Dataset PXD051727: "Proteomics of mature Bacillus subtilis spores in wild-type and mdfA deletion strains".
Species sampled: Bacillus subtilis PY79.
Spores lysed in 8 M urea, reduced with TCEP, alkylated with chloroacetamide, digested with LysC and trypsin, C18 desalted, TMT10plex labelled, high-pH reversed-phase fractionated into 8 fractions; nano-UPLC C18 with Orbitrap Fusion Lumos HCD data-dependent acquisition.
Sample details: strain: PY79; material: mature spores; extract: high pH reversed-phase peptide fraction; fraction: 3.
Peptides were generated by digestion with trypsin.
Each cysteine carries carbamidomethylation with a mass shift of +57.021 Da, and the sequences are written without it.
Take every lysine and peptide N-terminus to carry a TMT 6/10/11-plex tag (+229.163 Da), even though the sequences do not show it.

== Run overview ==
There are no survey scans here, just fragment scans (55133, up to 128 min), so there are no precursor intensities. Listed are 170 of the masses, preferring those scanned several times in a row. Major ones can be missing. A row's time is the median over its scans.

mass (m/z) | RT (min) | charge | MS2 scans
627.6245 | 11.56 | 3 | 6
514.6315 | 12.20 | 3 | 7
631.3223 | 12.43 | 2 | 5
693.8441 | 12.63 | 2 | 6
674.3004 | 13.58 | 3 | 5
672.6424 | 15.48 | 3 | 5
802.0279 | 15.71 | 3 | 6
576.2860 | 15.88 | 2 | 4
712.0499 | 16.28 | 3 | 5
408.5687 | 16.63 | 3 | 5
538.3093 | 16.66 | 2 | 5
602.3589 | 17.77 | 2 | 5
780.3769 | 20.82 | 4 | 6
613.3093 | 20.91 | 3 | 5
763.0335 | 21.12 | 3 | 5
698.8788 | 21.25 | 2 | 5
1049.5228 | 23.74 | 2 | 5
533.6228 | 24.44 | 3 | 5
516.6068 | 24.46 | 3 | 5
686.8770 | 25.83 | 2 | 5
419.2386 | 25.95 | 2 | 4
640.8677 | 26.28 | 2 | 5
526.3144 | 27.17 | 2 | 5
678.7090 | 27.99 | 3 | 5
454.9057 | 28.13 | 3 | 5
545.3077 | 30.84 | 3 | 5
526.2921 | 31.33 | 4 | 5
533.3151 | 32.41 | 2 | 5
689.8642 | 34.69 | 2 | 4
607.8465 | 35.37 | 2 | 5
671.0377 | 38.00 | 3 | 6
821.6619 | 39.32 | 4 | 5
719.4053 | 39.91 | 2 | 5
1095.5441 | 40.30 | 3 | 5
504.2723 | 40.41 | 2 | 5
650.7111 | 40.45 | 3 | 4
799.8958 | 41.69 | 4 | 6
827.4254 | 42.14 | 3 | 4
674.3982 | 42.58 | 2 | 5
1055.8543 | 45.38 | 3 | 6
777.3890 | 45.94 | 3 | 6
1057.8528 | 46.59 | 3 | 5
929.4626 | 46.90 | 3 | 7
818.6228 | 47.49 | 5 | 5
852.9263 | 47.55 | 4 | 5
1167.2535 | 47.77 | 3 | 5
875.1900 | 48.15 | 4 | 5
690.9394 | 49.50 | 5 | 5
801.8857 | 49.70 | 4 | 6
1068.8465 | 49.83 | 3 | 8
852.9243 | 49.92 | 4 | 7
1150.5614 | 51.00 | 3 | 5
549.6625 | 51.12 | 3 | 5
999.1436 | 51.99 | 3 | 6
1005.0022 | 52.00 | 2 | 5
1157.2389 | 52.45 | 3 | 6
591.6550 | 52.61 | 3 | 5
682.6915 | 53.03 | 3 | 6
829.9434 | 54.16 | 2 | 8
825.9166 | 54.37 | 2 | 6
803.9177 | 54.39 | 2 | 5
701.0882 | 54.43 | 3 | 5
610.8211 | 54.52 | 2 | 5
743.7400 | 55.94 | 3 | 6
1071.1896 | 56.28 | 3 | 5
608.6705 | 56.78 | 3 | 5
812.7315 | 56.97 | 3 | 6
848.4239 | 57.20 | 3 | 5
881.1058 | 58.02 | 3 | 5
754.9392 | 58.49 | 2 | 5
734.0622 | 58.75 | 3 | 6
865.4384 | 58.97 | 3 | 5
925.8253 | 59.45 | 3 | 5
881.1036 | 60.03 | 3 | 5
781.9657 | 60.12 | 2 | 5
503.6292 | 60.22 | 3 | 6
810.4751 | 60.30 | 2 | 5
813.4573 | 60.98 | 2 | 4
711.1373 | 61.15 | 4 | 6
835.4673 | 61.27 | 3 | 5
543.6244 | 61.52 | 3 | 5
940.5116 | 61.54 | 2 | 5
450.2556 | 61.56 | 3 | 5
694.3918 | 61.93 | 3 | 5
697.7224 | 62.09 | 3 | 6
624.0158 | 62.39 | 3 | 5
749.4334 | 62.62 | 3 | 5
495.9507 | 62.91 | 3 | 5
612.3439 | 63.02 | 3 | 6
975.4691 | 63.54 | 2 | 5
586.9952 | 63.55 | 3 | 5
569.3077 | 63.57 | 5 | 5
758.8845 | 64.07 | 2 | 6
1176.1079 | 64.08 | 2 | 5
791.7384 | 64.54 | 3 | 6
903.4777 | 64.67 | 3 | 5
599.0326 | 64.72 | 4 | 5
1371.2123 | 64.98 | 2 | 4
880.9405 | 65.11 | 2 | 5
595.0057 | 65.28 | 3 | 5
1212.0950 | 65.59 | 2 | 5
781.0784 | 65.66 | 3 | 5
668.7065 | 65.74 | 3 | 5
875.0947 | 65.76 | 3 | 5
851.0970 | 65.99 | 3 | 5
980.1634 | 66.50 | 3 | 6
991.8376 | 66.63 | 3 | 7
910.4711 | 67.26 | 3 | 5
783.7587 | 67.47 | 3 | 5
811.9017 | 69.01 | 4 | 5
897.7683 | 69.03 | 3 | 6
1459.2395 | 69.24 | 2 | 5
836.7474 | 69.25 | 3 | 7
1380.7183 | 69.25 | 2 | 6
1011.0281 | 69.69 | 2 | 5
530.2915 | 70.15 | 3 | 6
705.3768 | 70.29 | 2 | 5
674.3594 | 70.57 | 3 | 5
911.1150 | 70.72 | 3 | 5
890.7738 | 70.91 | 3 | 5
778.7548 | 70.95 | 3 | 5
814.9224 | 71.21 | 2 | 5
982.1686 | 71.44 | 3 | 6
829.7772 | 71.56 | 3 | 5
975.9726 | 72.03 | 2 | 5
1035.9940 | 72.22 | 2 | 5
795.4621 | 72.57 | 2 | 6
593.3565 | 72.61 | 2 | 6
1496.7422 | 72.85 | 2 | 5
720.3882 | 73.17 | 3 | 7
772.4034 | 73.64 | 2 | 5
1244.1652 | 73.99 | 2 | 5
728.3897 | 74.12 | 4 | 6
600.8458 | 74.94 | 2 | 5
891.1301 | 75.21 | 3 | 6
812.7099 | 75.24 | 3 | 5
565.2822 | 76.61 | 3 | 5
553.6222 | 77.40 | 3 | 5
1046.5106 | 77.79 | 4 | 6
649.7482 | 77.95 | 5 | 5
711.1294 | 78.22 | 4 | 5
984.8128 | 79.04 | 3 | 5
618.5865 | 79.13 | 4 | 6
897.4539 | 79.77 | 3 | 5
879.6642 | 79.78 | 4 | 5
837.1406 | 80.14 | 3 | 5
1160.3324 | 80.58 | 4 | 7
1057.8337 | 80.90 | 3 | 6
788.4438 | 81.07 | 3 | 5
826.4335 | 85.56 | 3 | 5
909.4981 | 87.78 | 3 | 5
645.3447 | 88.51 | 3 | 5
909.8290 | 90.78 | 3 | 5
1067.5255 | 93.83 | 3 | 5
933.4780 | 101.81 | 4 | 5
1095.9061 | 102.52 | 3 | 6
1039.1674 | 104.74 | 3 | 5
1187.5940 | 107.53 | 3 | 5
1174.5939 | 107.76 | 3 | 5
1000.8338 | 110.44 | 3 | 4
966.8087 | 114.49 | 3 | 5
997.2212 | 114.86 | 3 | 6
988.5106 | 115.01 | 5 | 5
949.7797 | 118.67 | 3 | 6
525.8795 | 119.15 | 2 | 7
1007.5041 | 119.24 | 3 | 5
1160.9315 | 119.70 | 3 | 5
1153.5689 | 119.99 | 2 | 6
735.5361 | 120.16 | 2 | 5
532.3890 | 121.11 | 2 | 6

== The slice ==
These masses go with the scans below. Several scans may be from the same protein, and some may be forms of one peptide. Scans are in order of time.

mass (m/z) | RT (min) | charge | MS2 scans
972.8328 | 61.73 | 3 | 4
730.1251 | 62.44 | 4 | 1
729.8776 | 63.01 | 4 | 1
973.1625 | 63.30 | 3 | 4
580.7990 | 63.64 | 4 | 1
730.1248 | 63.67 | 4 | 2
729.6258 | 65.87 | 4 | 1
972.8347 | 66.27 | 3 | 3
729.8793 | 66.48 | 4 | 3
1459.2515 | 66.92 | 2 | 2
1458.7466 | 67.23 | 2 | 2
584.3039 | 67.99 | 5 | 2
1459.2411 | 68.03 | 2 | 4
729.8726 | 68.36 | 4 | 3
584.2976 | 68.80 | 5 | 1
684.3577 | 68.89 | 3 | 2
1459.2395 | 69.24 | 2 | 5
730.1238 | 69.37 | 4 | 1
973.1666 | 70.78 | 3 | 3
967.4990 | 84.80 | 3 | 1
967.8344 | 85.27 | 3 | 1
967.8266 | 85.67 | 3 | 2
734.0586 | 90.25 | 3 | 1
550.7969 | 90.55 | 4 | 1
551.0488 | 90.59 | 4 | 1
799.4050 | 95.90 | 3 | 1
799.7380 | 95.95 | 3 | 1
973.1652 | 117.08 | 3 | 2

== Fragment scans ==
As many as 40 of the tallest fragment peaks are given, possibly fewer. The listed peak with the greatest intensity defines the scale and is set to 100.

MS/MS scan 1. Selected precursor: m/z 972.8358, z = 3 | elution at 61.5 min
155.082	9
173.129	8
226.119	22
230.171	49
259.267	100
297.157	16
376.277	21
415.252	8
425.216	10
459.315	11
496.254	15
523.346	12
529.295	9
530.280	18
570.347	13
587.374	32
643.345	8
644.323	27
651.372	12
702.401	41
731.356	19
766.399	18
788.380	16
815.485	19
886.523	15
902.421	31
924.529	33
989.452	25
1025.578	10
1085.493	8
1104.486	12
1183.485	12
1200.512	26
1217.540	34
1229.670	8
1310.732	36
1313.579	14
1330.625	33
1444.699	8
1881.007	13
Shortlist:
1) ANN(deam)NSGNSNNLLVPGAAQAIDQM(ox)K	0.50
2) ANNN(deam)SGNSNNLLVPGAAQAIDQM(ox)K	0.45
Fragment ions (top candidate): 226.119 internal PGA; 230.171 tag ion; 297.157 internal PGAA; 376.277 y1; 415.252 b2; 425.216 internal PGAAQ; 459.315 y2-CH4SO; 496.254 internal PGAAQA; 530.280 b3; 587.374 y3-CH4SO; 644.323 b4; 651.372 y3; 702.401 y4-CH4SO; 731.356 b5; 766.399 y4; 788.380 b6; 815.485 y5-CH4SO; 886.523 y6-CH4SO; 902.421 b7; 989.452 b8; 1085.493 b9-H2O; 1200.512 b10-NH3; 1217.540 b10; 1310.732 y11-CH4SO; 1330.625 b11

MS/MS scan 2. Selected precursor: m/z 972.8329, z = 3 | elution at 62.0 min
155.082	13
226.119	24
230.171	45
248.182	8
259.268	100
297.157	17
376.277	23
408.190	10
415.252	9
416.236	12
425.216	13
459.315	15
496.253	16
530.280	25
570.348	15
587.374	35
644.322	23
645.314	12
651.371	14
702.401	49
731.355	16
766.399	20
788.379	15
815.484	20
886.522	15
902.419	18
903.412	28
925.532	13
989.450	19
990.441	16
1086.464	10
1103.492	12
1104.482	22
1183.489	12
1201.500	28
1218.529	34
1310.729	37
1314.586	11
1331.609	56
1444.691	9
Shortlist:
1) AN(deam)NNSGNSNNLLVPGAAQAIDQM(ox)K	0.45
2) ANN(deam)NSGNSNNLLVPGAAQAIDQM(ox)K	0.40
3) anything else	0.15
Fragment ions (top candidate): 226.119 internal PGA; 230.171 tag ion; 297.157 internal PGAA; 376.277 y1; 416.236 b2; 425.216 internal PGAAQ; 459.315 y2-CH4SO; 496.253 internal PGAAQA; 530.280 b3; 587.374 y3-CH4SO; 644.322 b4; 651.371 y3; 702.401 y4-CH4SO; 731.355 b5; 766.399 y4; 788.379 b6; 815.484 y5-CH4SO; 886.522 y6-CH4SO; 902.419 b7; 989.450 b8; 1086.464 b9-NH3; 1103.492 b9; 1310.729 y11-CH4SO

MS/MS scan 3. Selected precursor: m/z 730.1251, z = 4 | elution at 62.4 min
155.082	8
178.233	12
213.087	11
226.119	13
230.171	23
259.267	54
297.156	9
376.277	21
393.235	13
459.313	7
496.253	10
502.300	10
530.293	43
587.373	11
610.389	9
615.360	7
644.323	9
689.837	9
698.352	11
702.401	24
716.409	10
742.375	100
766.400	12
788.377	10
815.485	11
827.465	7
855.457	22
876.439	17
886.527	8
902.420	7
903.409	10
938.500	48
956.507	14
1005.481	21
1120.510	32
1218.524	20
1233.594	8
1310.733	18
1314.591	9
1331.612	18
Shortlist:
1) ANN(deam)NSGNSNN(deam)LLVPGAAQAIDQM(ox)K	0.10
2) ANN(deam)NSGNSN(deam)NLLVPGAAQAIDQM(ox)K	0.10
3) ANNN(deam)SGNSNN(deam)LLVPGAAQAIDQM(ox)K	0.10
4) ANNN(deam)SGNSN(deam)NLLVPGAAQAIDQM(ox)K	0.10
5) anything else	0.60
Fragment ions (top candidate): 230.171 tag ion; 376.277 y1; 459.313 y2-CH4SO; 587.373 y3-CH4SO; 644.323 b4; 702.401 y4-CH4SO; 766.400 y4; 788.377 b6; 815.485 y5-CH4SO; 886.527 y6-CH4SO; 902.420 b7; 956.507 y16-NH3++; 1218.524 b10; 1310.733 y11-CH4SO; 1314.591 b11-NH3; 1331.612 b11

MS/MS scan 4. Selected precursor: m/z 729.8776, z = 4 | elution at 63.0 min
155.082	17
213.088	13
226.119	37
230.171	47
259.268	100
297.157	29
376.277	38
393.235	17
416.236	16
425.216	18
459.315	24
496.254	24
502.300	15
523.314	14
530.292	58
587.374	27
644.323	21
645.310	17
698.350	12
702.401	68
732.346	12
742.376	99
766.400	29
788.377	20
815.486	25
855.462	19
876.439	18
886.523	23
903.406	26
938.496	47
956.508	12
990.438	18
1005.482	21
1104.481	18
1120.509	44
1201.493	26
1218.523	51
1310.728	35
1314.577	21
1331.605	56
Shortlist:
1) AN(deam)NNSGNSNNLLVPGAAQAIDQM(ox)K	0.80
2) ANN(deam)NSGNSNNLLVPGAAQAIDQM(ox)K	0.05
3) ANNN(deam)SGNSNNLLVPGAAQAIDQM(ox)K	0.05
Fragment ions (top candidate): 230.171 tag ion; 376.277 y1; 416.236 b2; 459.315 y2-CH4SO; 523.314 y2; 587.374 y3-CH4SO; 644.323 b4; 702.401 y4-CH4SO; 766.400 y4; 788.377 b6; 815.486 y5-CH4SO; 886.523 y6-CH4SO; 1310.728 y11-CH4SO

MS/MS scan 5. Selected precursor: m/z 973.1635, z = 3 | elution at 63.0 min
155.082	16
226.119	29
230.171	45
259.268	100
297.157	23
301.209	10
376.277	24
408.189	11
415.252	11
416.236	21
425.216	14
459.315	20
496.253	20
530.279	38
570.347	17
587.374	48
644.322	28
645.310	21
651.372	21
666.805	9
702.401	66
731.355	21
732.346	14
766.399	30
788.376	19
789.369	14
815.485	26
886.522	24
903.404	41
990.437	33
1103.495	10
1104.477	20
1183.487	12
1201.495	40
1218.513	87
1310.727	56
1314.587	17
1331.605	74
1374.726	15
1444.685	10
Shortlist:
1) ANN(deam)NSGN(deam)SNNLLVPGAAQAIDQM(ox)K	0.50
2) AN(deam)NNSGN(deam)SNNLLVPGAAQAIDQM(ox)K	0.45
Fragment ions (top candidate): 155.082 internal PG; 226.119 internal PGA; 230.171 tag ion; 297.157 internal PGAA; 301.209 b1; 376.277 y1; 415.252 b2; 425.216 internal PGAAQ; 459.315 y2-CH4SO; 496.253 internal PGAAQA; 530.279 b3; 587.374 y3-CH4SO; 644.322 b4; 651.372 y3; 702.401 y4-CH4SO; 731.355 b5; 766.399 y4; 788.376 b6; 815.485 y5-CH4SO; 886.522 y6-CH4SO; 903.404 b7; 990.437 b8; 1104.477 b9; 1201.495 b10-NH3; 1218.513 b10; 1310.727 y11-CH4SO; 1314.587 b11-NH3; 1331.605 b11; 1374.726 y11; 1444.685 b12

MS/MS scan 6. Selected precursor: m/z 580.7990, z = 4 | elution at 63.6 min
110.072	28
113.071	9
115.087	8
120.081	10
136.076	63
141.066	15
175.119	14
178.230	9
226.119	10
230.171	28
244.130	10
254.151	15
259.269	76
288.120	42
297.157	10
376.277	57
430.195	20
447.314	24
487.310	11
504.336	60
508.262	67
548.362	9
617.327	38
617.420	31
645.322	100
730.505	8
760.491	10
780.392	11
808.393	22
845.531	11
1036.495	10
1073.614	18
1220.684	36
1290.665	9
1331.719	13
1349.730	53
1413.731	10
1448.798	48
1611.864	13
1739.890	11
Shortlist:
1) YDHYVEFM(ox)TEIKDR	0.99
Fragment ions: 110.072 Imm-H; 120.081 Imm-F; 136.076 Imm-Y; 175.119 y1; 230.171 tag ion; 508.262 b2; 617.327 a3; 645.322 b3; 760.491 y4; 780.392 a4; 808.393 b4; 1036.495 b6; 1073.614 y7-CH4SO; 1220.684 y8-CH4SO; 1349.730 y9-CH4SO; 1413.731 y9; 1448.798 y10-CH4SO; 1611.864 y11-CH4SO

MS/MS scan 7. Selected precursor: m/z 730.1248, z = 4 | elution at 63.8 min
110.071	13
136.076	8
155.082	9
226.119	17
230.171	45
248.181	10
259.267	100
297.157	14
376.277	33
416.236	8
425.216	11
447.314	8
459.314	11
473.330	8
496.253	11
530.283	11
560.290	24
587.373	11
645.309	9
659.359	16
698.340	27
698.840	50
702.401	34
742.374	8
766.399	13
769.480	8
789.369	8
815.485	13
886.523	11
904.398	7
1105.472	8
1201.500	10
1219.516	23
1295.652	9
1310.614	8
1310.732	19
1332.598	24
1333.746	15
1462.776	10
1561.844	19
Shortlist:
1) AN(deam)NN(deam)SGNSNNLLVPGAAQAIDQM(ox)K	0.75
2) AN(deam)N(deam)NSGNSNNLLVPGAAQAIDQM(ox)K	0.05
3) anything else	0.20
Fragment ions (top candidate): 230.171 tag ion; 376.277 y1; 416.236 b2; 459.314 y2-CH4SO; 530.283 b3; 587.373 y3-CH4SO; 645.309 b4; 702.401 y4-CH4SO; 766.399 y4; 789.369 b6; 815.485 y5-CH4SO; 886.523 y6-CH4SO; 1201.500 b10-NH3; 1310.732 y11-CH4SO

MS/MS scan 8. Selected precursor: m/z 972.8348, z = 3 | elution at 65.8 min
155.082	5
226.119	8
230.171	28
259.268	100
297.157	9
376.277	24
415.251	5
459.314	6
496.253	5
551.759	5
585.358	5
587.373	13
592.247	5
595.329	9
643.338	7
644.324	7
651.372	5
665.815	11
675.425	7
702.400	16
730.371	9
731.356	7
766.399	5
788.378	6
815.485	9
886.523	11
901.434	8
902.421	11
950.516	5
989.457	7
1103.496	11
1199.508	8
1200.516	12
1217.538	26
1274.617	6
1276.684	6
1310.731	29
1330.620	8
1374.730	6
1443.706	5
Shortlist:
1) ANNN(deam)SGNSNNLLVPGAAQAIDQM(ox)K	0.50
2) ANN(deam)NSGNSNNLLVPGAAQAIDQM(ox)K	0.40
Fragment ions (top candidate): 226.119 internal PGA; 230.171 tag ion; 297.157 internal PGAA; 376.277 y1; 415.251 b2; 459.314 y2-CH4SO; 496.253 internal PGAAQA; 587.373 y3-CH4SO; 644.324 b4; 651.372 y3; 702.400 y4-CH4SO; 731.356 b5; 766.399 y4; 788.378 b6; 815.485 y5-CH4SO; 886.523 y6-CH4SO; 902.421 b7; 950.516 y6; 989.457 b8; 1103.496 b9; 1200.516 b10-NH3; 1217.538 b10; 1310.731 y11-CH4SO; 1330.620 b11; 1374.730 y11; 1443.706 b12

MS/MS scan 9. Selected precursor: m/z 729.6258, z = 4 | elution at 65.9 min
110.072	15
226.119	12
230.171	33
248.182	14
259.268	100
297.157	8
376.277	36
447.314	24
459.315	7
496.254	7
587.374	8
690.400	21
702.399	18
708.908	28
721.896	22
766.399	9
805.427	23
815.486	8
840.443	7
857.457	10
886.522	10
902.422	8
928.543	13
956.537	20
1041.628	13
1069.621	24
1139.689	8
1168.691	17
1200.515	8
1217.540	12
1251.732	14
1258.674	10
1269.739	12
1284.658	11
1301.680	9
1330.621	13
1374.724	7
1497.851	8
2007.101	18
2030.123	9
Shortlist:
1) ASVNDILSGNSAGSGDDIASGFGFAK	0.40
2) ANNNSGNSNNLLVPGAAQAIDQM(ox)K	0.15
3) anything else	0.45
Fragment ions (top candidate): 230.171 tag ion; 376.277 y1; 447.314 y2; 459.315 a3

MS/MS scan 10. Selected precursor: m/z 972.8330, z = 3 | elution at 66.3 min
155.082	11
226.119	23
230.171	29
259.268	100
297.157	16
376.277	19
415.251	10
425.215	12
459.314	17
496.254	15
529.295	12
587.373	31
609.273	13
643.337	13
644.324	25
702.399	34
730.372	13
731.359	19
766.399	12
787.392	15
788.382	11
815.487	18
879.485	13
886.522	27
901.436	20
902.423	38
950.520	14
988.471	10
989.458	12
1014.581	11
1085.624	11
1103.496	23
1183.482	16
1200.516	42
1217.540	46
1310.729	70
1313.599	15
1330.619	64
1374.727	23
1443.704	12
Shortlist:
1) ANNNSGNSN(deam)NLLVPGAAQAIDQM(ox)K	0.50
2) ANNNSGN(deam)SNNLLVPGAAQAIDQM(ox)K	0.35
3) ANNN(deam)SGNSNNLLVPGAAQAIDQM(ox)K	0.05
Fragment ions (top candidate): 155.082 internal PG; 226.119 internal PGA; 230.171 tag ion; 297.157 internal PGAA; 376.277 y1; 415.251 b2; 425.215 internal PGAAQ; 459.314 y2-CH4SO; 496.254 internal PGAAQA; 529.295 b3; 587.373 y3-CH4SO; 643.337 b4; 702.399 y4-CH4SO; 730.372 b5; 766.399 y4; 787.392 b6; 815.487 y5-CH4SO; 879.485 y5; 886.522 y6-CH4SO; 901.436 b7; 950.520 y6; 988.471 b8; 1014.581 y7-CH4SO; 1085.624 y8-CH4SO; 1103.496 b9; 1200.516 b10-NH3; 1217.540 b10; 1310.729 y11-CH4SO; 1313.599 b11-NH3; 1330.619 b11; 1374.727 y11; 1443.704 b12

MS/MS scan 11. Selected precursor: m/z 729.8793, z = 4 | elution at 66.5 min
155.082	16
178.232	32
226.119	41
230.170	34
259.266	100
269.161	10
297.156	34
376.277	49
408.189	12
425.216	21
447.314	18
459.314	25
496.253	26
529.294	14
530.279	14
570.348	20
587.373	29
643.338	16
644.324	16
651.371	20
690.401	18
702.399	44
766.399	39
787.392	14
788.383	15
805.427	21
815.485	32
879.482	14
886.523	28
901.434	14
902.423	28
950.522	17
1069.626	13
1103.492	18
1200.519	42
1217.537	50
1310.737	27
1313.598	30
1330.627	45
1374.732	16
Shortlist:
1) ANNNSGNSN(deam)NLLVPGAAQAIDQM(ox)K	0.50
2) ANNNSGN(deam)SNNLLVPGAAQAIDQM(ox)K	0.25
3) ANN(deam)NSGNSNNLLVPGAAQAIDQM(ox)K	0.10
4) AN(deam)NNSGNSNNLLVPGAAQAIDQM(ox)K	0.05
5) anything else	0.10
Fragment ions (top candidate): 226.119 internal PGA; 230.170 tag ion; 297.156 internal PGAA; 376.277 y1; 425.216 internal PGAAQ; 459.314 y2-CH4SO; 496.253 internal PGAAQA; 529.294 b3; 587.373 y3-CH4SO; 643.338 b4; 651.371 y3; 702.399 y4-CH4SO; 766.399 y4; 787.392 b6; 815.485 y5-CH4SO; 879.482 y5; 886.523 y6-CH4SO; 901.434 b7; 950.522 y6; 1103.492 b9; 1200.519 b10-NH3; 1217.537 b10; 1310.737 y11-CH4SO; 1313.598 b11-NH3; 1330.627 b11; 1374.732 y11

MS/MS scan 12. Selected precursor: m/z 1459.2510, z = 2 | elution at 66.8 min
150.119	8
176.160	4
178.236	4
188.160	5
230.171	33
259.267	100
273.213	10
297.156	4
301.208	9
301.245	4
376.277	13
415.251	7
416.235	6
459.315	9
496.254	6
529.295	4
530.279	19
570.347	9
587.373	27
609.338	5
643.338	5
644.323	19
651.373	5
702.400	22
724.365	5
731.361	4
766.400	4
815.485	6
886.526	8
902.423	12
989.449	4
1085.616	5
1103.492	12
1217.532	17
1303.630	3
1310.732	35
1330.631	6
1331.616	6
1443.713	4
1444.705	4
Shortlist:
1) ANN(deam)NSGNSNNLLVPGAAQAIDQM(ox)K selected as M+1	0.90
Fragment ions: 230.171 tag ion; 273.213 a1; 297.156 internal PGAA; 301.208 b1; 376.277 y1; 415.251 b2; 459.315 y2-CH4SO; 496.254 internal PGAAQA; 530.279 b3; 587.373 y3-CH4SO; 644.323 b4; 651.373 y3; 702.400 y4-CH4SO; 731.361 b5; 766.400 y4; 815.485 y5-CH4SO; 886.526 y6-CH4SO; 902.423 b7; 989.449 b8; 1085.616 y8-CH4SO; 1103.492 b9; 1217.532 b10; 1310.732 y11-CH4SO; 1330.631 b11; 1443.713 b12; 1444.705 b12 13C

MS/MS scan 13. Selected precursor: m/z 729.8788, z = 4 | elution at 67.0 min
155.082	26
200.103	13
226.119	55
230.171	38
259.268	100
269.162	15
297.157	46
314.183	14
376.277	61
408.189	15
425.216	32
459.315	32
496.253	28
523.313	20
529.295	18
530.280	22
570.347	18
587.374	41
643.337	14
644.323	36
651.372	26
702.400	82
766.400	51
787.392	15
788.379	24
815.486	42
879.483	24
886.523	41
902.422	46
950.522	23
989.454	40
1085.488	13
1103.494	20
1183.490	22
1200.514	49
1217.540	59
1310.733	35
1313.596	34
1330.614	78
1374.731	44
Shortlist:
1) AN(deam)NNSGNSNNLLVPGAAQAIDQM(ox)K	0.30
2) ANN(deam)NSGNSNNLLVPGAAQAIDQM(ox)K	0.25
3) ANNN(deam)SGNSNNLLVPGAAQAIDQM(ox)K	0.25
4) ANNNSGN(deam)SNNLLVPGAAQAIDQM(ox)K	0.15
Fragment ions (top candidate): 155.082 internal PG; 200.103 internal AQ; 226.119 internal PGA; 230.171 tag ion; 297.157 internal PGAA; 376.277 y1; 425.216 internal PGAAQ; 459.315 y2-CH4SO; 496.253 internal PGAAQA; 523.313 y2; 530.280 b3; 587.374 y3-CH4SO; 644.323 b4; 651.372 y3; 702.400 y4-CH4SO; 766.400 y4; 788.379 b6; 815.486 y5-CH4SO; 879.483 y5; 886.523 y6-CH4SO; 902.422 b7; 950.522 y6; 989.454 b8; 1085.488 b9-H2O; 1103.494 b9; 1200.514 b10-NH3; 1217.540 b10; 1310.733 y11-CH4SO; 1313.596 b11-NH3; 1330.614 b11; 1374.731 y11

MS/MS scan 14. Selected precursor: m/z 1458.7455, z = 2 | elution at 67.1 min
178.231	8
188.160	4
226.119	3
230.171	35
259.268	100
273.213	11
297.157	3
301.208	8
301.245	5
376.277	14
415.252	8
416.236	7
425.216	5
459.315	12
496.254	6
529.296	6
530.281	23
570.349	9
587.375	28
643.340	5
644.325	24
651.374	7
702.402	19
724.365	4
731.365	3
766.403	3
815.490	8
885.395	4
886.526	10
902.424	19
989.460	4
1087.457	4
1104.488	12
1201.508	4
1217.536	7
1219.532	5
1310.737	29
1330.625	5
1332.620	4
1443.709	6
Shortlist:
1) ANN(deam)NSGNSNNLLVPGAAQAIDQM(ox)K	0.35
2) ANNN(deam)SGNSNNLLVPGAAQAIDQM(ox)K	0.35
3) AN(deam)NNSGNSNNLLVPGAAQAIDQM(ox)K	0.20
4) ANNNSGN(deam)SNNLLVPGAAQAIDQM(ox)K	0.05
Fragment ions (top candidate): 226.119 internal PGA; 230.171 tag ion; 273.213 a1; 297.157 internal PGAA; 301.208 b1; 376.277 y1; 415.252 b2; 425.216 internal PGAAQ; 459.315 y2-CH4SO; 496.254 internal PGAAQA; 530.281 b3; 587.375 y3-CH4SO; 644.325 b4; 651.374 y3; 702.402 y4-CH4SO; 731.365 b5; 766.403 y4; 815.490 y5-CH4SO; 885.395 b7-NH3; 886.526 y6-CH4SO; 902.424 b7; 989.460 b8; 1217.536 b10; 1310.737 y11-CH4SO; 1330.625 b11; 1443.709 b12

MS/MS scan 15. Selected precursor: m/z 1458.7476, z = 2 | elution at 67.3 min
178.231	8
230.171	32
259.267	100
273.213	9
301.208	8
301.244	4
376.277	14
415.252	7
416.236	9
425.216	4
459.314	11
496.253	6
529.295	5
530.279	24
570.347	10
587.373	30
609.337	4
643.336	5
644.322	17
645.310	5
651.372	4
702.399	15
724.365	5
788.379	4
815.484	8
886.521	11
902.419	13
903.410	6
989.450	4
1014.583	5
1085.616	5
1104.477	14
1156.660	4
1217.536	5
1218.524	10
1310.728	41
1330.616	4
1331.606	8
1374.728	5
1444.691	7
Shortlist:
1) ANN(deam)NSGNSNNLLVPGAAQAIDQM(ox)K	0.40
2) ANNN(deam)SGNSNNLLVPGAAQAIDQM(ox)K	0.35
3) AN(deam)NNSGNSNNLLVPGAAQAIDQM(ox)K	0.25
Fragment ions (top candidate): 230.171 tag ion; 273.213 a1; 301.208 b1; 376.277 y1; 415.252 b2; 425.216 internal PGAAQ; 459.314 y2-CH4SO; 496.253 internal PGAAQA; 530.279 b3; 587.373 y3-CH4SO; 644.322 b4; 651.372 y3; 702.399 y4-CH4SO; 788.379 b6; 815.484 y5-CH4SO; 886.521 y6-CH4SO; 902.419 b7; 989.450 b8; 1014.583 y7-CH4SO; 1085.616 y8-CH4SO; 1156.660 y9-CH4SO; 1217.536 b10; 1310.728 y11-CH4SO; 1330.616 b11; 1374.728 y11

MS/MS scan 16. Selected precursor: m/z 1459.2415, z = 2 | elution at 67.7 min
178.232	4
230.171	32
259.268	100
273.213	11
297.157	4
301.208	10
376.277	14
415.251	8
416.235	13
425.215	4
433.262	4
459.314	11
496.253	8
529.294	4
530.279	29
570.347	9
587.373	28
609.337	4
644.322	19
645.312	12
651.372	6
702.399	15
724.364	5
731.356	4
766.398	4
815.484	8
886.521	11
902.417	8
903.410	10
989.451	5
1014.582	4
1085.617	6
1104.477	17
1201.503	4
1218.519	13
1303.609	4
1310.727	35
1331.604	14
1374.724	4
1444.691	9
Shortlist:
1) ANNN(deam)SGNSN(deam)NLLVPGAAQAIDQM(ox)K	0.35
2) ANN(deam)NSGNSN(deam)NLLVPGAAQAIDQM(ox)K	0.30
3) AN(deam)NNSGNSN(deam)NLLVPGAAQAIDQM(ox)K	0.20
4) anything else	0.15
Fragment ions (top candidate): 230.171 tag ion; 273.213 a1; 297.157 internal PGAA; 301.208 b1; 376.277 y1; 415.251 b2; 425.215 internal PGAAQ; 459.314 y2-CH4SO; 496.253 internal PGAAQA; 529.294 b3; 587.373 y3-CH4SO; 644.322 b4; 651.372 y3; 702.399 y4-CH4SO; 731.356 b5; 766.398 y4; 815.484 y5-CH4SO; 886.521 y6-CH4SO; 902.417 b7; 989.451 b8; 1014.582 y7-CH4SO; 1085.617 y8-CH4SO; 1104.477 b9; 1201.503 b10-NH3; 1218.519 b10; 1303.609 a11; 1310.727 y11-CH4SO; 1331.604 b11; 1374.724 y11; 1444.691 b12

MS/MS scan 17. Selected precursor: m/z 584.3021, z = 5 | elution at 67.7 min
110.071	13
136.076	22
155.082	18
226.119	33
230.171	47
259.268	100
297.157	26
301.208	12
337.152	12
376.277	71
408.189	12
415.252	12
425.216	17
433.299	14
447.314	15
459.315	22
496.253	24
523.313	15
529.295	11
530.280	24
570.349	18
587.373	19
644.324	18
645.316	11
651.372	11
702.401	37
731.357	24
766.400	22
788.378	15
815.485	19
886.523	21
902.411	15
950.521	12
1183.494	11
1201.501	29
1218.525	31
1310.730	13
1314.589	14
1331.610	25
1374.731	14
Shortlist:
1) ANNN(deam)SGNSNN(deam)LLVPGAAQAIDQM(ox)K	0.30
2) ANNN(deam)SGNSN(deam)NLLVPGAAQAIDQM(ox)K	0.25
3) ANN(deam)NSGNSNN(deam)LLVPGAAQAIDQM(ox)K	0.20
4) ANN(deam)NSGNSN(deam)NLLVPGAAQAIDQM(ox)K	0.15
Fragment ions (top candidate): 226.119 internal PGA; 230.171 tag ion; 297.157 internal PGAA; 301.208 b1; 376.277 y1; 415.252 b2; 425.216 internal PGAAQ; 459.315 y2-CH4SO; 496.253 internal PGAAQA; 523.313 y2; 529.295 b3; 587.373 y3-CH4SO; 644.324 b4; 651.372 y3; 702.401 y4-CH4SO; 731.357 b5; 766.400 y4; 788.378 b6; 815.485 y5-CH4SO; 886.523 y6-CH4SO; 950.521 y6; 1201.501 b10-NH3; 1218.525 b10; 1310.730 y11-CH4SO; 1314.589 b11-NH3; 1331.610 b11; 1374.731 y11

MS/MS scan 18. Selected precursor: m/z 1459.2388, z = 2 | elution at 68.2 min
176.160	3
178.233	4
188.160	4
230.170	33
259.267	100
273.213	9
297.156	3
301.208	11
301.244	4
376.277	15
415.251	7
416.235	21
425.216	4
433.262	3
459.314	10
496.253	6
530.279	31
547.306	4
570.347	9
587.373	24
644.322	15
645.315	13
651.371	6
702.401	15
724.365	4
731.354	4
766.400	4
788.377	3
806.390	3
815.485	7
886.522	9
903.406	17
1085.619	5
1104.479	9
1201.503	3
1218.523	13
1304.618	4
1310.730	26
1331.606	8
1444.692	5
Shortlist:
1) ANN(deam)NSGN(deam)SNNLLVPGAAQAIDQM(ox)K	0.55
2) AN(deam)NNSGN(deam)SNNLLVPGAAQAIDQM(ox)K	0.35
Fragment ions (top candidate): 230.170 tag ion; 273.213 a1; 297.156 internal PGAA; 301.208 b1; 376.277 y1; 415.251 b2; 425.216 internal PGAAQ; 459.314 y2-CH4SO; 496.253 internal PGAAQA; 530.279 b3; 587.373 y3-CH4SO; 644.322 b4; 651.371 y3; 702.401 y4-CH4SO; 731.354 b5; 766.400 y4; 788.377 b6; 815.485 y5-CH4SO; 886.522 y6-CH4SO; 903.406 b7; 1085.619 y8-CH4SO; 1104.479 b9; 1201.503 b10-NH3; 1218.523 b10; 1310.730 y11-CH4SO; 1331.606 b11; 1444.692 b12

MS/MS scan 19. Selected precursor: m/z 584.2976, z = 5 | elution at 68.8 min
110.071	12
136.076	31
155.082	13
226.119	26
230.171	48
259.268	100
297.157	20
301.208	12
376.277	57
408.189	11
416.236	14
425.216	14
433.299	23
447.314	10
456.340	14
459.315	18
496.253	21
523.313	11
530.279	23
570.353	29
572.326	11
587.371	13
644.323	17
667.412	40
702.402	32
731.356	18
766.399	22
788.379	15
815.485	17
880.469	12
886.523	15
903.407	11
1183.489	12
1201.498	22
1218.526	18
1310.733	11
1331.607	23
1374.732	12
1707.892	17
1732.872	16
Shortlist:
1) AN(deam)NNSGN(deam)SNNLLVPGAAQAIDQM(ox)K	0.90
Fragment ions: 226.119 internal PGA; 230.171 tag ion; 297.157 internal PGAA; 301.208 b1; 376.277 y1; 416.236 b2; 425.216 internal PGAAQ; 459.315 y2-CH4SO; 496.253 internal PGAAQA; 523.313 y2; 530.279 b3; 587.371 y3-CH4SO; 644.323 b4; 702.402 y4-CH4SO; 731.356 b5; 766.399 y4; 788.379 b6; 815.485 y5-CH4SO; 886.523 y6-CH4SO; 903.407 b7; 1201.498 b10-NH3; 1218.526 b10; 1310.733 y11-CH4SO; 1331.607 b11; 1374.732 y11

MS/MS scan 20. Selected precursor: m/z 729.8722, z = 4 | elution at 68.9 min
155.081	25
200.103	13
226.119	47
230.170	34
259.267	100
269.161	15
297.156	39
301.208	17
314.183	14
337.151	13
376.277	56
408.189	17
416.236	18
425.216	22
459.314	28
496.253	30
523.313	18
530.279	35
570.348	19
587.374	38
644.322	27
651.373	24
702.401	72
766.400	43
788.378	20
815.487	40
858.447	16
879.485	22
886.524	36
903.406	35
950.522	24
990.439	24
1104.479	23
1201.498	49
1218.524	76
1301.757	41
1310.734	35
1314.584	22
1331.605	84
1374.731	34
Compared with scan 19, the neutral mass is about 0.99 Da lighter. Shared peaks include scan 19's b2, b3, b4, b6, y1, y2, y4 and y11.
Shortlist:
1) AN(deam)NNSGNSNNLLVPGAAQAIDQM(ox)K	0.85
2) ANN(deam)NSGNSNNLLVPGAAQAIDQM(ox)K	0.05
Fragment ions (top candidate): 200.103 internal GAA; 226.119 internal PGA; 230.170 tag ion; 297.156 internal PGAA; 301.208 b1; 376.277 y1; 416.236 b2; 425.216 internal PGAAQ; 459.314 y2-CH4SO; 496.253 internal PGAAQA; 523.313 y2; 530.279 b3; 587.374 y3-CH4SO; 644.322 b4; 651.373 y3; 702.401 y4-CH4SO; 766.400 y4; 788.378 b6; 815.487 y5-CH4SO; 879.485 y5; 886.524 y6-CH4SO; 950.522 y6; 1310.734 y11-CH4SO; 1374.731 y11

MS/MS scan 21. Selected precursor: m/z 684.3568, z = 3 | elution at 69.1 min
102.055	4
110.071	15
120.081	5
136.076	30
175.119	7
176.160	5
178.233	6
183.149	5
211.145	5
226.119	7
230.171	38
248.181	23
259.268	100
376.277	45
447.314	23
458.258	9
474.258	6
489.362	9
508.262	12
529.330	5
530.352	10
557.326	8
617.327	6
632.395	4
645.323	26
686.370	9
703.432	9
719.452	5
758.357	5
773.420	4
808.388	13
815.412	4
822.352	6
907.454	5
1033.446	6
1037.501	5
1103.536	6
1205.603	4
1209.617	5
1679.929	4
Shortlist:
1) YDHYVEFM(ox)TEIK selected as M+2	0.99
Fragment ions: 102.055 Imm-E; 110.071 Imm-H; 120.081 Imm-F; 136.076 Imm-Y; 230.171 tag ion; 376.277 y1; 489.362 y2; 508.262 b2; 617.327 a3; 645.323 b3; 719.452 y4; 808.388 b4; 907.454 b5

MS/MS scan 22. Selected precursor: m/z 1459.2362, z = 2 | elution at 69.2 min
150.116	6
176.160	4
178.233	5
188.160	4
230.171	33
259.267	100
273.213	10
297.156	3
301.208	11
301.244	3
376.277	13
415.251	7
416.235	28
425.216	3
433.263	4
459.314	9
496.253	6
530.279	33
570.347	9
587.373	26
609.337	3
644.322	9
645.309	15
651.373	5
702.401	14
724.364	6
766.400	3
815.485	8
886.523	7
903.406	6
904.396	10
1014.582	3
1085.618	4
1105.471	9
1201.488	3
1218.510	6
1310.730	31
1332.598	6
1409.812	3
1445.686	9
Shortlist:
1) ANN(deam)NSGN(deam)SNNLLVPGAAQAIDQM(ox)K	0.25
2) ANN(deam)N(deam)SGNSNNLLVPGAAQAIDQM(ox)K	0.20
3) AN(deam)NNSGN(deam)SNNLLVPGAAQAIDQM(ox)K	0.20
4) AN(deam)NN(deam)SGNSNNLLVPGAAQAIDQM(ox)K	0.15
5) anything else	0.20
Fragment ions (top candidate): 230.171 tag ion; 273.213 a1; 297.156 internal PGAA; 301.208 b1; 376.277 y1; 415.251 b2; 425.216 internal PGAAQ; 459.314 y2-CH4SO; 496.253 internal PGAAQA; 530.279 b3; 587.373 y3-CH4SO; 644.322 b4; 651.373 y3; 702.401 y4-CH4SO; 766.400 y4; 815.485 y5-CH4SO; 886.523 y6-CH4SO; 903.406 b7; 1014.582 y7-CH4SO; 1085.618 y8-CH4SO; 1201.488 b10-NH3; 1310.730 y11-CH4SO

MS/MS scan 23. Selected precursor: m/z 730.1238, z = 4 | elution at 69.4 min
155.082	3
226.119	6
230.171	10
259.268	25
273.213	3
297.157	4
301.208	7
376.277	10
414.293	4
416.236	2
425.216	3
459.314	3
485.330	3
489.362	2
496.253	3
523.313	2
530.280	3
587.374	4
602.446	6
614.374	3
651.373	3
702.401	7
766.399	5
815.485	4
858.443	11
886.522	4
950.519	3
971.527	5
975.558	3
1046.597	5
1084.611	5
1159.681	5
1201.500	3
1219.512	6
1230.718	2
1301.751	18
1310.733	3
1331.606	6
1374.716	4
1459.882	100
Shortlist:
1) AN(deam)NNSGN(deam)SNNLLVPGAAQAIDQM(ox)K	0.25
2) AN(deam)NN(deam)SGNSNNLLVPGAAQAIDQM(ox)K	0.20
3) AN(deam)NNSGNSNN(deam)LLVPGAAQAIDQM(ox)K	0.20
4) AN(deam)NNSGNSN(deam)NLLVPGAAQAIDQM(ox)K	0.15
5) anything else	0.20
Fragment ions (top candidate): 230.171 tag ion; 273.213 a1; 301.208 b1; 376.277 y1; 416.236 b2; 459.314 y2-CH4SO; 523.313 y2; 530.280 b3; 587.374 y3-CH4SO; 651.373 y3; 702.401 y4-CH4SO; 766.399 y4; 815.485 y5-CH4SO; 886.522 y6-CH4SO; 950.519 y6; 1201.500 b10-NH3; 1310.733 y11-CH4SO; 1331.606 b11

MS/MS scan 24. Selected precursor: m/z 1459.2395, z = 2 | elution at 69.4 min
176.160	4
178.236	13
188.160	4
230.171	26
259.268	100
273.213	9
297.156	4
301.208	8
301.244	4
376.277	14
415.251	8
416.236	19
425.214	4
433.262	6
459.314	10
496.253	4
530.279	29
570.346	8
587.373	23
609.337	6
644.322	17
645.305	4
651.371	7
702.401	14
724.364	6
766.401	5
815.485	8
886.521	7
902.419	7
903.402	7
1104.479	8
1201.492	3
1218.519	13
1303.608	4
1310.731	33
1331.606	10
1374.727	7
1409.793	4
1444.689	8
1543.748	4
Shortlist:
1) ANN(deam)NSGN(deam)SNNLLVPGAAQAIDQM(ox)K	0.25
2) AN(deam)NNSGN(deam)SNNLLVPGAAQAIDQM(ox)K	0.20
3) ANN(deam)NSGNSN(deam)NLLVPGAAQAIDQM(ox)K	0.15
4) AN(deam)NNSGNSN(deam)NLLVPGAAQAIDQM(ox)K	0.10
5) anything else	0.30
Fragment ions (top candidate): 230.171 tag ion; 273.213 a1; 297.156 internal PGAA; 301.208 b1; 376.277 y1; 415.251 b2; 425.214 internal PGAAQ; 459.314 y2-CH4SO; 496.253 internal PGAAQA; 530.279 b3; 587.373 y3-CH4SO; 644.322 b4; 651.371 y3; 702.401 y4-CH4SO; 766.401 y4; 815.485 y5-CH4SO; 886.521 y6-CH4SO; 903.402 b7; 1104.479 b9; 1201.492 b10-NH3; 1218.519 b10; 1303.608 a11; 1310.731 y11-CH4SO; 1331.606 b11; 1374.727 y11; 1409.793 y12-CH4SO; 1444.689 b12; 1543.748 b13

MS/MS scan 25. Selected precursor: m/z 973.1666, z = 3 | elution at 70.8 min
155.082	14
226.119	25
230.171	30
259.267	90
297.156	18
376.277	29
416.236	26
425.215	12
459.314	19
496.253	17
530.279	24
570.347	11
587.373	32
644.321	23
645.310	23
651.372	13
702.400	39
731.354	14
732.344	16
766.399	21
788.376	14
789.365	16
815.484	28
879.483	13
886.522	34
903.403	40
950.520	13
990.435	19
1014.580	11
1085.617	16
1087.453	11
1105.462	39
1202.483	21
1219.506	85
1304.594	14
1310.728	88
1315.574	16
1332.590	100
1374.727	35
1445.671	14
The same neutral mass as scan 19, in a different charge state, but 2 min later. Shared peaks include that scan's b3, b4, b5, b6, b7, y1, y4 and y11.
Shortlist:
1) AN(deam)NNSGN(deam)SNNLLVPGAAQAIDQM(ox)K	0.85
2) AN(deam)NN(deam)SGNSNNLLVPGAAQAIDQM(ox)K	0.05
Fragment ions (top candidate): 226.119 internal PGA; 230.171 tag ion; 297.156 internal PGAA; 376.277 y1; 416.236 b2; 425.215 internal PGAAQ; 459.314 y2-CH4SO; 496.253 internal PGAAQA; 530.279 b3; 587.373 y3-CH4SO; 644.321 b4; 651.372 y3; 702.400 y4-CH4SO; 731.354 b5; 766.399 y4; 788.376 b6; 815.484 y5-CH4SO; 879.483 y5; 886.522 y6-CH4SO; 903.403 b7; 950.520 y6; 990.435 b8; 1014.580 y7-CH4SO; 1085.617 y8-CH4SO; 1087.453 b9-NH3; 1310.728 y11-CH4SO; 1374.727 y11

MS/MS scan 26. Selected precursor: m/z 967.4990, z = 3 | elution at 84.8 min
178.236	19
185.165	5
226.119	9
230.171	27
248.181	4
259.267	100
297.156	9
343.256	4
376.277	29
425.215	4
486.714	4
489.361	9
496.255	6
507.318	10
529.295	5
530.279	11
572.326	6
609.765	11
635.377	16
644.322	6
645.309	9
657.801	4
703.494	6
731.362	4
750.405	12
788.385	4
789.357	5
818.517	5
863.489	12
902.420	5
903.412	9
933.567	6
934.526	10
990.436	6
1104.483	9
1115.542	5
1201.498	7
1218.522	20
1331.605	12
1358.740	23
Shortlist:
1) ANN(deam)NSGNSNNLLVPGAAQAIDQMK	0.35
2) ANNN(deam)SGNSNNLLVPGAAQAIDQMK	0.30
3) AN(deam)NNSGNSNNLLVPGAAQAIDQMK	0.30
Fragment ions (top candidate): 226.119 internal PGA; 230.171 tag ion; 297.156 internal PGAA; 376.277 y1; 425.215 internal PGAAQ; 496.255 internal PGAAQA; 507.318 y2; 530.279 b3; 635.377 y3; 644.322 b4; 731.362 b5; 750.405 y4; 863.489 y5; 902.420 b7; 934.526 y6; 1358.740 y11

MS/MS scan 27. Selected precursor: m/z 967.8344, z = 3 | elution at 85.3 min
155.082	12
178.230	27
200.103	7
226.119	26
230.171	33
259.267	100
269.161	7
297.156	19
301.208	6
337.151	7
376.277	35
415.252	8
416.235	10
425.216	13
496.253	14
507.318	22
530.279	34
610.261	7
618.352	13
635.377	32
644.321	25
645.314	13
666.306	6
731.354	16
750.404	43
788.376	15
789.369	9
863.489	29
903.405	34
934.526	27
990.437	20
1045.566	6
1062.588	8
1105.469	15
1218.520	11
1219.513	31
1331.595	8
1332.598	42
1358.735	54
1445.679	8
Shortlist:
1) AN(deam)NNSGN(deam)SNNLLVPGAAQAIDQMK	0.50
2) ANN(deam)NSGN(deam)SNNLLVPGAAQAIDQMK	0.45
Fragment ions (top candidate): 155.082 internal PG; 200.103 internal AQ; 226.119 internal PGA; 230.171 tag ion; 297.156 internal PGAA; 301.208 b1; 376.277 y1; 416.235 b2; 425.216 internal PGAAQ; 496.253 internal PGAAQA; 507.318 y2; 530.279 b3; 618.352 y3-NH3; 635.377 y3; 644.321 b4; 731.354 b5; 750.404 y4; 788.376 b6; 863.489 y5; 903.405 b7; 934.526 y6; 990.437 b8; 1045.566 y7-NH3; 1062.588 y7; 1218.520 b10; 1331.595 b11; 1358.735 y11

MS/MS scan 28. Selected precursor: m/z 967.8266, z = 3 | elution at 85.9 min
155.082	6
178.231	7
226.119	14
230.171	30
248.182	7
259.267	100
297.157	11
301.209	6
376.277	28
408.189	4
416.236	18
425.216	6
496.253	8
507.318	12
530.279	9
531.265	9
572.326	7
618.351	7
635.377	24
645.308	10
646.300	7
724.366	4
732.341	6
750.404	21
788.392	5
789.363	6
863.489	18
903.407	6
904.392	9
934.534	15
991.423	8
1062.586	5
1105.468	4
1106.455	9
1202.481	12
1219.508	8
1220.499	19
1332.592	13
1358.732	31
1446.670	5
Against scan 20, this peptide measures about 15.00 Da lighter. The peaks in common include that scan's b1, b2, b3 and y1.
Shortlist:
1) AN(deam)NN(deam)SGNSNNLLVPGAAQAIDQMK	0.55
2) AN(deam)N(deam)NSGNSNNLLVPGAAQAIDQMK	0.40
Fragment ions (top candidate): 155.082 internal PG; 226.119 internal PGA; 230.171 tag ion; 297.157 internal PGAA; 301.209 b1; 376.277 y1; 416.236 b2; 425.216 internal PGAAQ; 496.253 internal PGAAQA; 507.318 y2; 530.279 b3; 618.351 y3-NH3; 635.377 y3; 645.308 b4; 732.341 b5; 750.404 y4; 789.363 b6; 863.489 y5; 903.407 b7; 934.534 y6; 1062.586 y7; 1358.732 y11

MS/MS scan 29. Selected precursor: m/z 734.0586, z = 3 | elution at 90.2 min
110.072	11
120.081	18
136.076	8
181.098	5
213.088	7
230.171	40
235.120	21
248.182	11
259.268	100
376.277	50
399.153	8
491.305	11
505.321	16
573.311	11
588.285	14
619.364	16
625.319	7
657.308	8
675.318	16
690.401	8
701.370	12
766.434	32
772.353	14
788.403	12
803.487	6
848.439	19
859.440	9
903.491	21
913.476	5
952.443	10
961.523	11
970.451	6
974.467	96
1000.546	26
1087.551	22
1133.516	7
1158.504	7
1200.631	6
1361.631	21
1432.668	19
Shortlist:
1) DQDSLADIIPHFQDK	0.99
Fragment ions: 110.072 Imm-H; 120.081 Imm-F; 230.171 tag ion; 235.120 internal PH; 376.277 y1; 491.305 y2; 588.285 b3; 619.364 y3; 657.308 b4-H2O; 675.318 b4; 766.434 y4; 788.403 b5; 859.440 b6; 903.491 y5; 974.467 b7; 1000.546 y6; 1087.551 b8; 1200.631 b9

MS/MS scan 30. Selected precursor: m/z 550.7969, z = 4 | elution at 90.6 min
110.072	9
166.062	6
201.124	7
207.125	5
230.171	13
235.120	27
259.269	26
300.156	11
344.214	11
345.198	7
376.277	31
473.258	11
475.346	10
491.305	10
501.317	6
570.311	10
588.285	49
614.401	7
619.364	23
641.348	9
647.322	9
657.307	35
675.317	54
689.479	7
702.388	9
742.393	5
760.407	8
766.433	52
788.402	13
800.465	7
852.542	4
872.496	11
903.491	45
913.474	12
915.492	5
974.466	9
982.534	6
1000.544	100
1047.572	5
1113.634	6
Same neutral mass as scan 29, at another charge and at about the same time. The peaks in common include scan 29's b5, b7, y1, y2, y3, y4, y5 and y6.
Shortlist:
1) DQDSLADIIPHFQDK	0.99
Fragment ions: 110.072 Imm-H; 201.124 internal SL; 207.125 internal PH-CO; 230.171 tag ion; 235.120 internal PH; 300.156 internal LAD; 345.198 b1; 376.277 y1; 473.258 b2; 491.305 y2; 588.285 b3; 619.364 y3; 647.322 a4; 657.307 b4-H2O; 675.317 b4; 760.407 a5; 766.433 y4; 788.402 b5; 903.491 y5; 974.466 b7; 982.534 y6-H2O; 1000.544 y6; 1113.634 y7

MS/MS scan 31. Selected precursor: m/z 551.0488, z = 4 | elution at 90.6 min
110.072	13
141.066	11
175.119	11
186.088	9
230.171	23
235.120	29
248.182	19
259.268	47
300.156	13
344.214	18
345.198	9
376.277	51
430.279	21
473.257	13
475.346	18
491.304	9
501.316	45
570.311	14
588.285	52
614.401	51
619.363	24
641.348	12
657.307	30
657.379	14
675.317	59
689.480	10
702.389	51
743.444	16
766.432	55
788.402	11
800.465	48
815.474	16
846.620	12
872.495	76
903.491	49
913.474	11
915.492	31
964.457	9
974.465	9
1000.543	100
Shortlist:
1) DQDSLADIIPHFQDK selected as M+1	0.99
Fragment ions: 110.072 Imm-H; 230.171 tag ion; 235.120 internal PH; 300.156 internal LAD; 345.198 b1; 376.277 y1; 473.257 b2; 491.304 y2; 588.285 b3; 619.363 y3; 657.307 b4-H2O; 675.317 b4; 766.432 y4; 788.402 b5; 903.491 y5; 974.465 b7; 1000.543 y6

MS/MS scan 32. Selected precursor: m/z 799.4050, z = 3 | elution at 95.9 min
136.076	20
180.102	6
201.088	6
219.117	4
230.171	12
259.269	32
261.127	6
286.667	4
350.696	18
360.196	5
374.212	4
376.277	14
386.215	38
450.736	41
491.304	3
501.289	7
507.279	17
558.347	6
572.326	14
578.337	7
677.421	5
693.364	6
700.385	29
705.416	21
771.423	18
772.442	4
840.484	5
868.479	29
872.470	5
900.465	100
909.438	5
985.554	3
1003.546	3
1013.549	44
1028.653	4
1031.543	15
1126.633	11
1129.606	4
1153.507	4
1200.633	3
Shortlist:
1) ALSGFYYVLDESEDSDK	0.99
Fragment ions: 136.076 Imm-Y; 230.171 tag ion; 376.277 y1; 491.304 y2; 558.347 b4; 578.337 y3; 677.421 a5; 693.364 y4; 705.416 b5; 840.484 a6; 868.479 b6; 909.438 y6; 1003.546 a7; 1031.543 b7; 1153.507 y8

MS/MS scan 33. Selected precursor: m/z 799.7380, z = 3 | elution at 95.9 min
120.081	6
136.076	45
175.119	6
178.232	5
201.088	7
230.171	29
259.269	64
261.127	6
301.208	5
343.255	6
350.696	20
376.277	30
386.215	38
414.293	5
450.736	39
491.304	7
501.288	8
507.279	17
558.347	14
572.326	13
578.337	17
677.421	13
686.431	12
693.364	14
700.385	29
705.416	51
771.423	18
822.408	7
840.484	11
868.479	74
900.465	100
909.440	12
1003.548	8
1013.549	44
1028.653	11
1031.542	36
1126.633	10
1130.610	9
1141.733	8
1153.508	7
Shortlist:
1) ALSGFYYVLDESEDSDK selected as M+1	0.99
Fragment ions: 120.081 Imm-F; 136.076 Imm-Y; 230.171 tag ion; 301.208 b1; 376.277 y1; 414.293 b2; 491.304 y2; 558.347 b4; 578.337 y3; 677.421 a5; 693.364 y4; 705.416 b5; 822.408 y5; 840.484 a6; 868.479 b6; 909.440 y6; 1003.548 a7; 1031.542 b7; 1130.610 b8; 1153.508 y8

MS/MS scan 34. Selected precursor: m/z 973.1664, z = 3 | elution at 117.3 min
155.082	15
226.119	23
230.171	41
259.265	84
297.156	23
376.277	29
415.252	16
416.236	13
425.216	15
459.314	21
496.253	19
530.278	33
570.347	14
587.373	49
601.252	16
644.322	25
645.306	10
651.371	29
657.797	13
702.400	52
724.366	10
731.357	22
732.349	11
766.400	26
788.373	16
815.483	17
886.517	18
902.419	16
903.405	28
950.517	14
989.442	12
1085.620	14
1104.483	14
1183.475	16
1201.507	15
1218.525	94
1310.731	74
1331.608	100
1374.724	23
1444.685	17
Shortlist:
1) AN(deam)NNSGNSN(deam)NLLVPGAAQAIDQM(ox)K	0.45
2) ANN(deam)NSGNSN(deam)NLLVPGAAQAIDQM(ox)K	0.35
3) anything else	0.20
Fragment ions (top candidate): 155.082 internal PG; 226.119 internal PGA; 230.171 tag ion; 297.156 internal PGAA; 376.277 y1; 416.236 b2; 425.216 internal PGAAQ; 459.314 y2-CH4SO; 496.253 internal PGAAQA; 530.278 b3; 587.373 y3-CH4SO; 644.322 b4; 651.371 y3; 702.400 y4-CH4SO; 731.357 b5; 766.400 y4; 788.373 b6; 815.483 y5-CH4SO; 886.517 y6-CH4SO; 902.419 b7; 950.517 y6; 989.442 b8; 1085.620 y8-CH4SO; 1104.483 b9; 1201.507 b10-NH3; 1218.525 b10; 1310.731 y11-CH4SO; 1331.608 b11; 1374.724 y11; 1444.685 b12

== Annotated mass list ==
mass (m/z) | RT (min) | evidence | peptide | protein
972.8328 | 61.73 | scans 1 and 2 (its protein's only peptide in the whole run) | ANN(deam)NSGNSNNLLVPGAAQAIDQM(ox)K (site uncertain) | sspA (rests on one peptide)
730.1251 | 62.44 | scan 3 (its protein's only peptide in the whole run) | ANN(deam)NSGNSNN(deam)LLVPGAAQAIDQM(ox)K (only a guess) | sspA, if the peptide is right (rests on one peptide)
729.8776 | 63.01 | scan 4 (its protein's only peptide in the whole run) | AN(deam)NNSGNSNNLLVPGAAQAIDQM(ox)K (site uncertain) | sspA (rests on one peptide)
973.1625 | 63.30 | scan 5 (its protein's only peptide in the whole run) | ANN(deam)NSGN(deam)SNNLLVPGAAQAIDQM(ox)K (site uncertain) | sspA (rests on one peptide)
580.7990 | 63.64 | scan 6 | YDHYVEFM(ox)TEIKDR | rsgA
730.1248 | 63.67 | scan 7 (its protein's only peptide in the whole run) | AN(deam)NN(deam)SGNSNNLLVPGAAQAIDQM(ox)K (uncertain) | sspA, if the peptide is right (rests on one peptide)
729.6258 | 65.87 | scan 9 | ASVNDILSGNSAGSGDDIASGFGFAK (only a guess) | -
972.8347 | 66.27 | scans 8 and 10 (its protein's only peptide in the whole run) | ANNNSGNSN(deam)NLLVPGAAQAIDQM(ox)K (site uncertain) | sspA (rests on one peptide)
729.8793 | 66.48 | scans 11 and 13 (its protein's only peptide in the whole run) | ANNNSGNSN(deam)NLLVPGAAQAIDQM(ox)K (site uncertain) | sspA (rests on one peptide)
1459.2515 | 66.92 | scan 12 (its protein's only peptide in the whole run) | ANN(deam)NSGNSNNLLVPGAAQAIDQM(ox)K selected as M+1 | sspA (rests on one peptide)
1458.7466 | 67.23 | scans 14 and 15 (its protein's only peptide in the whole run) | ANN(deam)NSGNSNNLLVPGAAQAIDQM(ox)K (site uncertain) | sspA (rests on one peptide)
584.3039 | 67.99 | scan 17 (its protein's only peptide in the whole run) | ANNN(deam)SGNSNN(deam)LLVPGAAQAIDQM(ox)K (site uncertain) | sspA (rests on one peptide)
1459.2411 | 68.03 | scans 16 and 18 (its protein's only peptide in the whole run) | ANN(deam)NSGN(deam)SNNLLVPGAAQAIDQM(ox)K (site uncertain) | sspA (rests on one peptide)
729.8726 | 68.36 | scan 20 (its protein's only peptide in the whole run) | AN(deam)NNSGNSNNLLVPGAAQAIDQM(ox)K (site uncertain) | sspA (rests on one peptide)
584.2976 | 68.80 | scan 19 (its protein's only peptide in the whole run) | AN(deam)NNSGN(deam)SNNLLVPGAAQAIDQM(ox)K | sspA (rests on one peptide)
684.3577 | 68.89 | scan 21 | YDHYVEFM(ox)TEIK selected as M+2 | rsgA
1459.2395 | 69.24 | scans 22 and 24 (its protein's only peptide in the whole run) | ANN(deam)NSGN(deam)SNNLLVPGAAQAIDQM(ox)K (site uncertain) | sspA (rests on one peptide)
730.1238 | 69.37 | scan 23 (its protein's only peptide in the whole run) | AN(deam)NNSGN(deam)SNNLLVPGAAQAIDQM(ox)K (only a guess) | sspA, if the peptide is right (rests on one peptide)
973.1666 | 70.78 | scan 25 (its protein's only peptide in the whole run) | AN(deam)NNSGN(deam)SNNLLVPGAAQAIDQM(ox)K (site uncertain) | sspA (rests on one peptide)
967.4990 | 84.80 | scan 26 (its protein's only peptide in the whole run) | ANN(deam)NSGNSNNLLVPGAAQAIDQMK (site uncertain) | sspA (rests on one peptide)
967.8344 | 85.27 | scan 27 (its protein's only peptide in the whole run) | AN(deam)NNSGN(deam)SNNLLVPGAAQAIDQMK (site uncertain) | sspA (rests on one peptide)
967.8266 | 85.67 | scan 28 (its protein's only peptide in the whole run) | AN(deam)NN(deam)SGNSNNLLVPGAAQAIDQMK (site uncertain) | sspA (rests on one peptide)
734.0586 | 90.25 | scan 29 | DQDSLADIIPHFQDK | rsgA
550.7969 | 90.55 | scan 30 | DQDSLADIIPHFQDK | rsgA
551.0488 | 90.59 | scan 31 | DQDSLADIIPHFQDK selected as M+1 | rsgA
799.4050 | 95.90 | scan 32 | ALSGFYYVLDESEDSDK | rsgA
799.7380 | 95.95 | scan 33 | ALSGFYYVLDESEDSDK selected as M+1 | rsgA
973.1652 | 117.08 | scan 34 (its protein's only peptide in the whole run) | AN(deam)NNSGNSN(deam)NLLVPGAAQAIDQM(ox)K (only a guess) | sspA, if the peptide is right (rests on one peptide)

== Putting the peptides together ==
- Scans 6, 21, 29, 30, 31, 32 and 33: 4 peptides of Small ribosomal subunit biogenesis GTPase RsgA (rsgA, O34530). These scans cover residues 9-25, 151-165 and 281-294 of its 298 residues.